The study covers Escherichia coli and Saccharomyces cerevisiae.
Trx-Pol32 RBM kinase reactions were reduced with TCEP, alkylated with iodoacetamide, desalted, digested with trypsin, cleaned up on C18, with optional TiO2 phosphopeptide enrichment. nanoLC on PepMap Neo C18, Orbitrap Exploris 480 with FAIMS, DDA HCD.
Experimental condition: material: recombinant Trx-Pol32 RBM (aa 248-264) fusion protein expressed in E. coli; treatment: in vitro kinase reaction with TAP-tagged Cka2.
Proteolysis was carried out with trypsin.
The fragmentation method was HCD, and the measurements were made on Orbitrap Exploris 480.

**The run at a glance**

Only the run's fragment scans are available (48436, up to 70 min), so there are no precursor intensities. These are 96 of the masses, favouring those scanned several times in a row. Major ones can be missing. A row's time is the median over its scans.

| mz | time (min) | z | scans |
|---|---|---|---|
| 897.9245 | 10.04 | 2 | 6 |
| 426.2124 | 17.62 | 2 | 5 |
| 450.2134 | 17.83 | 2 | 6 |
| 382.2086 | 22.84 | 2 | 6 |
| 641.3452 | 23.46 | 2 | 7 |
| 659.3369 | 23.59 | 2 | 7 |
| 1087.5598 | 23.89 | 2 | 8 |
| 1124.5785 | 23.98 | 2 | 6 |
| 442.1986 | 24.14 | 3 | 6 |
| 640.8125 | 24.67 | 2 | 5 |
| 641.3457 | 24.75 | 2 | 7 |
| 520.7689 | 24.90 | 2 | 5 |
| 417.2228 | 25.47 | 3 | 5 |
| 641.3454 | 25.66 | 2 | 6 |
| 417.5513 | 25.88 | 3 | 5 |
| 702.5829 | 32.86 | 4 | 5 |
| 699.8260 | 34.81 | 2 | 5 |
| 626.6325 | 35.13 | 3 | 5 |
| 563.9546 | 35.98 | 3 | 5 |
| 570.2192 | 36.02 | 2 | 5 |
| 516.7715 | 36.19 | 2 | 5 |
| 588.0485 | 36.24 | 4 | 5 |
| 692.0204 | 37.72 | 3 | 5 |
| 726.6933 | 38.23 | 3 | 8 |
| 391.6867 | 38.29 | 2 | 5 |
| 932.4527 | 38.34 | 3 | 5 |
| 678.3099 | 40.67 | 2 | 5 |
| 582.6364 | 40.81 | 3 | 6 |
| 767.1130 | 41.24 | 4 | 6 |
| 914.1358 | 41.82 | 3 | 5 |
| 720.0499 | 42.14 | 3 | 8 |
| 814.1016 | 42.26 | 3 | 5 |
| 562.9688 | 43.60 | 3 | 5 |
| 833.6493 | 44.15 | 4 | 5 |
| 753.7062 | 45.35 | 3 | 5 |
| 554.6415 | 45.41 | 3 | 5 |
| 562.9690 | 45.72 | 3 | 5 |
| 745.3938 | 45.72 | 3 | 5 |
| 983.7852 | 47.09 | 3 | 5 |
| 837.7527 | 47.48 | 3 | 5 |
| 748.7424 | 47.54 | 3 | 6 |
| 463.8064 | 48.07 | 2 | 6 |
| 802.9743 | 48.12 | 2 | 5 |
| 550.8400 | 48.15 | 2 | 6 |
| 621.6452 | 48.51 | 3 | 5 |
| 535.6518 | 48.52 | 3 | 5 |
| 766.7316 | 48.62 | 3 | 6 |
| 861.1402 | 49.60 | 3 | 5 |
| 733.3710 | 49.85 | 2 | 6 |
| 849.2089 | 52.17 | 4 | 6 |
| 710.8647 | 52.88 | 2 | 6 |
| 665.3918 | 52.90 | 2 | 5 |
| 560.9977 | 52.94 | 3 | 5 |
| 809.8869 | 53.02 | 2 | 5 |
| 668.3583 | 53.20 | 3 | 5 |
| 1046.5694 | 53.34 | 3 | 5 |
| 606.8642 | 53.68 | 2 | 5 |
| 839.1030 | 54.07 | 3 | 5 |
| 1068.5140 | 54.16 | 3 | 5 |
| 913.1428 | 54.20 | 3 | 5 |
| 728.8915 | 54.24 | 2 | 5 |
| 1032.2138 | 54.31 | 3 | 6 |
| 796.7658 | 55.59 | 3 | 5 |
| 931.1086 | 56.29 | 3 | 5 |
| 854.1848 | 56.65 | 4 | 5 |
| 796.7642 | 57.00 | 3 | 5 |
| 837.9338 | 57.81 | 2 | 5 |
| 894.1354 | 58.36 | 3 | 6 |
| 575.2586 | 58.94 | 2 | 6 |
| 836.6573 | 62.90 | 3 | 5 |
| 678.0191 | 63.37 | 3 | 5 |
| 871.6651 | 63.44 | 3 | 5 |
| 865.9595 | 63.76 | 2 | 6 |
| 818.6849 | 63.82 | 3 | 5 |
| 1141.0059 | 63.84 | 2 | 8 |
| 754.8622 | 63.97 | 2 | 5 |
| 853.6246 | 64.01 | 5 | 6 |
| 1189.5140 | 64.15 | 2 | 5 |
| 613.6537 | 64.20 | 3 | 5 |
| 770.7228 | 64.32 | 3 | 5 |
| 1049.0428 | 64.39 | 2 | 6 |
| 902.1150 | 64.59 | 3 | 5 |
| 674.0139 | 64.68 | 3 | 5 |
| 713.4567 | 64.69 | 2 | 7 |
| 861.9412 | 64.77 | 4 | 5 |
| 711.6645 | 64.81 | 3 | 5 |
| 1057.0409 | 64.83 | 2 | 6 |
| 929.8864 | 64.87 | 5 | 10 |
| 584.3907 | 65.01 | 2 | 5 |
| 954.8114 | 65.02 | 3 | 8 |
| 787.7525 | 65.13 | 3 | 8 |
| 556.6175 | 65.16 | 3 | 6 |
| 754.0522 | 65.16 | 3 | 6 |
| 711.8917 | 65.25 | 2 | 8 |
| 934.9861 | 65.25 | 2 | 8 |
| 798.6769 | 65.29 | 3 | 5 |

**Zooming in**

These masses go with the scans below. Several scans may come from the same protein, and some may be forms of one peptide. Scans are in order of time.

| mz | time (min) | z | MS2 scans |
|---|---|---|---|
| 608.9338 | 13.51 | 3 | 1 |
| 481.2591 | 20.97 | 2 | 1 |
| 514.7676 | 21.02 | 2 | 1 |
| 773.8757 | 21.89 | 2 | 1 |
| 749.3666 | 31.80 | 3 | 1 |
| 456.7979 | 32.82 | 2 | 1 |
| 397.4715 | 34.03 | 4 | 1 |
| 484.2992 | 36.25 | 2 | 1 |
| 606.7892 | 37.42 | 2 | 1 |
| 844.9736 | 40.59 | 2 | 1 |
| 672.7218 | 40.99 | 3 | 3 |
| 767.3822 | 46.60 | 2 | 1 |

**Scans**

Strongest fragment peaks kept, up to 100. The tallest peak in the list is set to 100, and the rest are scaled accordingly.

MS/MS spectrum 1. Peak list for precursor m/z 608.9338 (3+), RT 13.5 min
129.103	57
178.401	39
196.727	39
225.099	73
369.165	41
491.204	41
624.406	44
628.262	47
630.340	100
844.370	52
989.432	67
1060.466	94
Peak annotations: 630.34 = y5 | 989.43 = y8 | 1060.47 = y9 | 844.37 = y14 2+ | 225.10 = b2 | 491.20 = b4 | 628.26 = b5
Top hit: HSHEHHADDEPC[+57.0215]VVR, secure
From: Glutamate--tRNA ligase (gltX, P04805)

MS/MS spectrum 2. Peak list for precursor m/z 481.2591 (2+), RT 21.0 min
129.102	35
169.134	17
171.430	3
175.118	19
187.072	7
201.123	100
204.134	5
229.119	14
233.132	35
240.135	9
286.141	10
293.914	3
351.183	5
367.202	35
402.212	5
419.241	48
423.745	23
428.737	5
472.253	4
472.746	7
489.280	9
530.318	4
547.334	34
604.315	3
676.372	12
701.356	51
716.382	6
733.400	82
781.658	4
Peak annotations: 175.12 = y1 | 419.24 = y3 | 547.33 = y4 | 676.37 = y5 | 733.40 = y6 | 367.20 = y6 2+ | 423.75 = y7 2+ | 229.12 = b2 | 286.14 = b3 | 402.21 = y3-NH3 | 716.38 = y6-NH3 | 201.12 = a2 | 472.25 = prec-H2O 2+ | 472.75 = prec-NH3 2+ | 187.07 = internal GE
Top hit: DLGEKPFR, secure
From: Dual-specificity RNA methyltransferase RlmN (rlmN, Q8XAA4)

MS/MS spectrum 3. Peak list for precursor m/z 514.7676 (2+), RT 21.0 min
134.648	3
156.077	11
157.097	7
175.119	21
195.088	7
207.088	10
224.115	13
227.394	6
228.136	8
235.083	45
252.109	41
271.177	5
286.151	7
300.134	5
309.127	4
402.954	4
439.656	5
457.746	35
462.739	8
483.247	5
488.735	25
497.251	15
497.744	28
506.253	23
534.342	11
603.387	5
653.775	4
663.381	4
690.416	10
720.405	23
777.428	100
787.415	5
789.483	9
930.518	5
Peak annotations: 175.12 = y1 | 534.34 = y4 | 663.38 = y5 | 720.41 = y6 | 777.43 = y7 | 457.75 = y8 2+ | 252.11 = b2 | 309.13 = b3 | 271.18 = y2-NH3 | 235.08 = b2-NH3 | 224.12 = a2 | 506.25 = prec-NH3 2+ | 195.09 = internal HG
Top hit: NHGGEFVLR, secure
From: Glutamate--tRNA ligase (gltX, P04805)

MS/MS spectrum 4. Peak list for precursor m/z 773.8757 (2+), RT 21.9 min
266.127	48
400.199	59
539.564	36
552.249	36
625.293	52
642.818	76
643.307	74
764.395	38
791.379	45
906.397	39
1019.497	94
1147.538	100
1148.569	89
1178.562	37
Peak annotations: 791.38 = y7 | 906.40 = y8 | 1019.50 = y9 | 1147.54 = y10 | 642.82 = y11 2+ | 400.20 = b3 | 266.13 = internal HQ
Top hit: YVHQLDNNASVMR, probable
From: Spermidine N(1)-acetyltransferase (speG, P0A952)

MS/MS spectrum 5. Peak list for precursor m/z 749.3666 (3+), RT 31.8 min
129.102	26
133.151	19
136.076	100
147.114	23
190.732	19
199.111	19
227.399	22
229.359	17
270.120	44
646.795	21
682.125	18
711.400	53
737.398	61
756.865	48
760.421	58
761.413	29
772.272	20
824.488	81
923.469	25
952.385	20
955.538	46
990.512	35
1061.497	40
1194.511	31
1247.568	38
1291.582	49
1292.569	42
Peak annotations: 147.11 = y1 | 1194.51 = y11 | 1291.58 = y12 | 711.40 = b7 | 824.49 = b8 | 955.54 = b9 | 129.10 = y1-H2O
Top hit: KGVTPDIIMPTGNEETETGEK, probable
From: Tail-specific protease (prc, P23865)

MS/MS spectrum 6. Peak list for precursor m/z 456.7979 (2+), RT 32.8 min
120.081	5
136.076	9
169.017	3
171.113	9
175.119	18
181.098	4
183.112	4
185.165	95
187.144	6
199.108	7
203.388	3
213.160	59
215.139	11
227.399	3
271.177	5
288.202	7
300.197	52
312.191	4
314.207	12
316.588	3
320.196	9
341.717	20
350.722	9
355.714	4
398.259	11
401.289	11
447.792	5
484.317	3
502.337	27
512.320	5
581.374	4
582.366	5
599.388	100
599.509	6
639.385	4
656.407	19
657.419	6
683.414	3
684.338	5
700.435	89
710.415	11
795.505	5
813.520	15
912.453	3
Peak annotations: 175.12 = y1 | 288.20 = y2 | 401.29 = y3 | 502.34 = y4 | 599.39 = y5 | 300.20 = y5 2+ | 700.44 = y6 | 350.72 = y6 2+ | 813.52 = y7 | 213.16 = b2 | 314.21 = b3 | 271.18 = y2-NH3 | 581.37 = y5-H2O | 582.37 = y5-NH3 | 683.41 = y6-NH3 | 341.72 = y6-H2O 2+ | 795.51 = y7-H2O | 398.26 = y7-H2O 2+ | 185.17 = a2 | 447.79 = prec-H2O 2+ | 171.11 = internal TP-CO | 181.10 = internal TP-H2O | 187.14 = internal LT-CO | 199.11 = internal TP | 215.14 = internal LT | 312.19 = internal LTP
Top hit: VLTPTILR, secure
From: Fructose-bisphosphate aldolase class 2 (fbaA, P0AB72)

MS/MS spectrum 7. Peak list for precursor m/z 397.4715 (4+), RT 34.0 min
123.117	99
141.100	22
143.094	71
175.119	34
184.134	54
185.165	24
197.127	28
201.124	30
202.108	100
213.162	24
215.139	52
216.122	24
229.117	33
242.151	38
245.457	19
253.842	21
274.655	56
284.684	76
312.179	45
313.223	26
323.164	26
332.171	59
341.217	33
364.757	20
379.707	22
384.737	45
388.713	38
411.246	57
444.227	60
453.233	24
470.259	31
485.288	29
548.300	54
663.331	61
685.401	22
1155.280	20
Peak annotations: 175.12 = y1 | 312.18 = y2 | 411.25 = y3 | 548.30 = y4 | 274.66 = y4 2+ | 663.33 = y5 | 332.17 = y5 2+ | 388.71 = y6 2+ | 453.23 = y7 2+ | 242.15 = b3 | 341.22 = b4 | 470.26 = b5 | 444.23 = y7-H2O 2+ | 313.22 = a4
Top hit: AGLVELVEIN[+0.9840]HVHR, secure
From: Spermidine N(1)-acetyltransferase (speG, P0A952)

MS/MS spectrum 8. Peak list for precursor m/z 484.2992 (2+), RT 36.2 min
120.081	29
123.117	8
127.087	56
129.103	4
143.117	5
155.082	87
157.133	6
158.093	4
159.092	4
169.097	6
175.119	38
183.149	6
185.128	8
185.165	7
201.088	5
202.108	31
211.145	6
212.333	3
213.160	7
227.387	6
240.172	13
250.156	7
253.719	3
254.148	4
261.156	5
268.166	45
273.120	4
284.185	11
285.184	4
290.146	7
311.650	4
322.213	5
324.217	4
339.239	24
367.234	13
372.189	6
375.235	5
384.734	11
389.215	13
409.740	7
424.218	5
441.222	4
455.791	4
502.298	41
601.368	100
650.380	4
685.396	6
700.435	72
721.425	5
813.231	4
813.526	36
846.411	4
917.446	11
Peak annotations: 175.12 = y1 | 290.15 = y2 | 389.22 = y3 | 502.30 = y4 | 601.37 = y5 | 700.44 = y6 | 813.53 = y7 | 455.79 = y8 2+ | 155.08 = b2 | 268.17 = b3 | 367.23 = b4 | 158.09 = y1-NH3 | 273.12 = y2-NH3 | 372.19 = y3-NH3 | 250.16 = b3-H2O | 127.09 = a2 | 240.17 = a3 | 339.24 = a4 | 183.15 = internal PL-CO | 185.17 = internal LV-CO | 211.15 = internal PL | 213.16 = internal LV
Top hit: GPLVVLVDR, secure
From: Tail-specific protease (prc, P23865)

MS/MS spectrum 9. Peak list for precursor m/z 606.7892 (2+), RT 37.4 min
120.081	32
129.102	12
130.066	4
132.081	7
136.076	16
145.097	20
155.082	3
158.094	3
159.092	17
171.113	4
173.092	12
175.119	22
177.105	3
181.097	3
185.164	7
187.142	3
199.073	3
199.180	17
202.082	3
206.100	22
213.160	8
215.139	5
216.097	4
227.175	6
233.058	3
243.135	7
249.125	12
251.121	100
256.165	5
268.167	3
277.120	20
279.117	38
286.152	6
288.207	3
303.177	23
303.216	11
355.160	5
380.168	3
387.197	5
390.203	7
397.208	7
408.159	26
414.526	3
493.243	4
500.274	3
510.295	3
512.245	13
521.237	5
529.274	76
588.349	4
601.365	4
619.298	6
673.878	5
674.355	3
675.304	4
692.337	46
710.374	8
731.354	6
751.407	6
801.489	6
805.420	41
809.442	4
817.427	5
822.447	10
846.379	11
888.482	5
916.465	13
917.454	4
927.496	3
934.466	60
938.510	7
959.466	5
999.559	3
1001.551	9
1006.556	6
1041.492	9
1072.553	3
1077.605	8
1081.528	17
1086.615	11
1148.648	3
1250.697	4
Peak annotations: 175.12 = y1 | 303.18 = y2 | 529.27 = y4 | 692.34 = y5 | 805.42 = y6 | 934.47 = y7 | 1081.53 = y8 | 279.12 = b2 | 408.16 = b3 | 521.24 = b4 | 158.09 = y1-NH3 | 286.15 = y2-NH3 | 512.25 = y4-NH3 | 675.30 = y5-NH3 | 251.12 = a2 | 380.17 = a3 | 215.14 = internal EL-CO | 243.14 = internal EL | 249.13 = internal FE-CO | 277.12 = internal FE | 355.16 = internal PEQ | 390.20 = internal FEL | 120.08 = imm. F | 136.08 = imm. Y
Top hit: MFELYPEQR, secure
From: Phosphate import ATP-binding protein PstB (pstB, P0AAH2)

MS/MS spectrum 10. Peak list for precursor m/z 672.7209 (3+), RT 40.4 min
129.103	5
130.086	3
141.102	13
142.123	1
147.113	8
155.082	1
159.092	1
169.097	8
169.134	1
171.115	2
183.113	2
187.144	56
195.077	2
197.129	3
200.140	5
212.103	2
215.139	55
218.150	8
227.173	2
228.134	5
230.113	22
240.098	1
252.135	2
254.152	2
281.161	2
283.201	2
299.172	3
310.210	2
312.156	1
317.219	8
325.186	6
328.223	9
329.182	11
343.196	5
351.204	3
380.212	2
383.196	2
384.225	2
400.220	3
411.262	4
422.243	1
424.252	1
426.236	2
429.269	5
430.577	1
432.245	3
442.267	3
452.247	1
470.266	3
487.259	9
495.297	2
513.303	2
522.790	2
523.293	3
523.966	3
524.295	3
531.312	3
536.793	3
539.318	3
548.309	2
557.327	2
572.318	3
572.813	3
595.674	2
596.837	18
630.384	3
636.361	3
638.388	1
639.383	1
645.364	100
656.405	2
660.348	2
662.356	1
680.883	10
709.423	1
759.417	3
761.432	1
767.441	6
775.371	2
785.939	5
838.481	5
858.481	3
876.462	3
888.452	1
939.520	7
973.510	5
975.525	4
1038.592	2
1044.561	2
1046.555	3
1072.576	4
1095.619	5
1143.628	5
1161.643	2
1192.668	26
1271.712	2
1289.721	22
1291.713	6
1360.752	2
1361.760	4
Peak annotations: 147.11 = y1 | 218.15 = y2 | 317.22 = y3 | 432.25 = y4 | 531.31 = y5 | 630.38 = y6 | 767.44 = y7 | 384.23 = y7 2+ | 838.48 = y8 | 939.52 = y9 | 470.27 = y9 2+ | 1038.59 = y10 | 1095.62 = y11 | 548.31 = y11 2+ | 1192.67 = y12 | 596.84 = y12 2+ | 1289.72 = y13 | 645.36 = y13 2+ | 1360.75 = y14 | 680.88 = y14 2+ | 215.14 = b2 | 328.22 = b3 | 429.27 = b4 | 557.33 = b5 | 656.41 = b6 | 129.10 = y1-H2O | 130.09 = y1-NH3 | 200.14 = y2-H2O | 513.30 = y5-H2O | 1271.71 = y13-H2O | 636.36 = y13-H2O 2+ | 785.94 = y16-NH3 2+ | 197.13 = b2-H2O | 310.21 = b3-H2O | 411.26 = b4-H2O | 539.32 = b5-H2O | 638.39 = b6-H2O | 709.42 = b7-H2O | 1161.64 = b12-NH3 | 187.14 = a2 | 141.10 = internal AP-CO | 155.08 = internal PG | 169.10 = internal AP | 171.12 = internal VA | 212.10 = internal TQ-H2O | 227.17 = internal LL | 228.13 = internal QV | 230.11 = internal TQ | 252.14 = internal PPG | 254.15 = internal PGV | 299.17 = internal QVA | 325.19 = internal LTQ-H2O | 329.18 = internal TQV | 343.20 = internal LTQ | 351.20 = internal PPGV | 400.22 = internal TQVA | 426.24 = internal PGVTA | 442.27 = internal LTQV | 452.25 = internal PPGVT
Top hit: TLLTQVAPPGVTAHVVDVAK, secure
From: PTS system mannose-specific EIIAB component (manX, P69799)

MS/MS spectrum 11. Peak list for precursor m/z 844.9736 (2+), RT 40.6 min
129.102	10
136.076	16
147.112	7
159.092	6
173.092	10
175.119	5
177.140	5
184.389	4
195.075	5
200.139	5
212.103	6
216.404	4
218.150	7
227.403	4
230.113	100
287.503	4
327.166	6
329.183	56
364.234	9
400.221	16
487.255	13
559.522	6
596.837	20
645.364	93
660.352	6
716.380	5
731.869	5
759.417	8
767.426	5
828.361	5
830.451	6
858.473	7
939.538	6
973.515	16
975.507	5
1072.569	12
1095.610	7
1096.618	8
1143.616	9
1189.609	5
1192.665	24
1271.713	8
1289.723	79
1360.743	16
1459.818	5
Relative to scan 10, the neutral mass is about 327.21 Da lighter. Recurring here: scan 10's y7, y9, y11, y12, y12 2+, y13, y13 2+ and y14. Moved by the same mass: that scan's b5 to 230.11 (b2 here).
Peak annotations: 147.11 = y1 | 218.15 = y2 | 767.43 = y7 | 939.54 = y9 | 1095.61 = y11 | 1192.67 = y12 | 596.84 = y12 2+ | 1289.72 = y13 | 645.36 = y13 2+ | 1360.74 = y14 | 1459.82 = y15 | 230.11 = b2 | 329.18 = b3 | 400.22 = b4 | 129.10 = y1-H2O | 200.14 = y2-H2O | 1271.71 = y13-H2O | 212.10 = b2-H2O | 173.09 = internal TA | 1096.62 = y11 isotope
Top hit: TQVAPPGVTAHVVDVAK, secure
From: PTS system mannose-specific EIIAB component (manX, P69799)

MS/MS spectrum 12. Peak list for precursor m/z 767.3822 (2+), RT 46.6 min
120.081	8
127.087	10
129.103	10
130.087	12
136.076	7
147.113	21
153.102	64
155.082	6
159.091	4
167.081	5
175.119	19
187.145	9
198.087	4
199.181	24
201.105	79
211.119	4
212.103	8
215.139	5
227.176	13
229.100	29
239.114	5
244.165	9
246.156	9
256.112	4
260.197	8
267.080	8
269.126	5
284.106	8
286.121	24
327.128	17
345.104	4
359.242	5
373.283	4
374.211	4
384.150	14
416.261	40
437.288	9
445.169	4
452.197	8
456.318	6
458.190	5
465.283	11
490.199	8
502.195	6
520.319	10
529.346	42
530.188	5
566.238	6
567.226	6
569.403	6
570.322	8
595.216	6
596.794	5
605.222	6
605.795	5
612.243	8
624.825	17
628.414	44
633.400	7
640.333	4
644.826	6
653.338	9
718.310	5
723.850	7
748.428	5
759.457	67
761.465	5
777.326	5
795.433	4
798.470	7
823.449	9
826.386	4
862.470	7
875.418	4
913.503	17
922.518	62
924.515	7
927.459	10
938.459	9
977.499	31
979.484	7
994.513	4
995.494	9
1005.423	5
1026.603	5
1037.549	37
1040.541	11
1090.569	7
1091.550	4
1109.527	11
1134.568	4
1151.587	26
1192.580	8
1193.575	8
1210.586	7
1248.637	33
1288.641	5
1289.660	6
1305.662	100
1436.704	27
Peak annotations: 175.12 = y1 | 246.16 = y2 | 359.24 = y3 | 416.26 = y4 | 529.35 = y5 | 628.41 = y6 | 759.46 = y7 | 922.52 = y8 | 1037.55 = y9 | 1151.59 = y10 | 1248.64 = y11 | 624.83 = y11 2+ | 1305.66 = y12 | 653.34 = y12 2+ | 1436.70 = y13 | 229.10 = b2 | 286.12 = b3 | 612.24 = b6 | 1005.42 = b9 | 1134.57 = y10-NH3 | 1288.64 = y12-NH3 | 644.83 = y12-NH3 2+ | 595.22 = b6-NH3 | 201.11 = a2 | 127.09 = internal GP-CO | 155.08 = internal GP | 212.10 = internal PN | 269.13 = internal GPN | 327.13 = internal PND | 384.15 = internal GPND | 136.08 = imm. Y
Top hit: PMGPNDYMVIGLAR, secure
From: PTS system mannose-specific EIIAB component (manX, P69799)

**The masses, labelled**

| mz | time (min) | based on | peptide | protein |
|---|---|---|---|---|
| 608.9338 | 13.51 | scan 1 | HSHEHHADDEPC[+57.0215]VVR | gltX |
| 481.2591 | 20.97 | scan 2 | DLGEKPFR | rlmN |
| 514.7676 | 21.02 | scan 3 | NHGGEFVLR | gltX |
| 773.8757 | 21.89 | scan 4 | YVHQLDNNASVMR | speG |
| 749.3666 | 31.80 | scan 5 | KGVTPDIIMPTGNEETETGEK | prc |
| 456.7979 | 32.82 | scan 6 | VLTPTILR | fbaA |
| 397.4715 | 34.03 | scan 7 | AGLVELVEIN[+0.9840]HVHR | speG |
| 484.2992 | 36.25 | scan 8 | GPLVVLVDR | prc |
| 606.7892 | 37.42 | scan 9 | MFELYPEQR | pstB |
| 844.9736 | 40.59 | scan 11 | TQVAPPGVTAHVVDVAK | manX |
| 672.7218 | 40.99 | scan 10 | TLLTQVAPPGVTAHVVDVAK | manX |
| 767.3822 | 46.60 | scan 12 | PMGPNDYMVIGLAR | manX |

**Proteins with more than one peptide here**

- Scans 1 and 3: 2 peptides of Glutamate--tRNA ligase (gltX, P04805). These scans cover residues 32-40 and 127-141 of its 471 residues.
- Scans 4 and 7: 2 peptides of Spermidine N(1)-acetyltransferase (speG, P0A952). These scans cover residues 19-31 and 69-82 of its 186 residues.
- Scans 5 and 8: 2 peptides of Tail-specific protease (prc, P23865). These scans cover residues 440-448 and 522-542 of its 682 residues.
- Scans 10, 11 and 12: 3 peptides of PTS system mannose-specific EIIAB component (manX, P69799). These scans cover residues 155-168 and 206-225 of its 323 residues.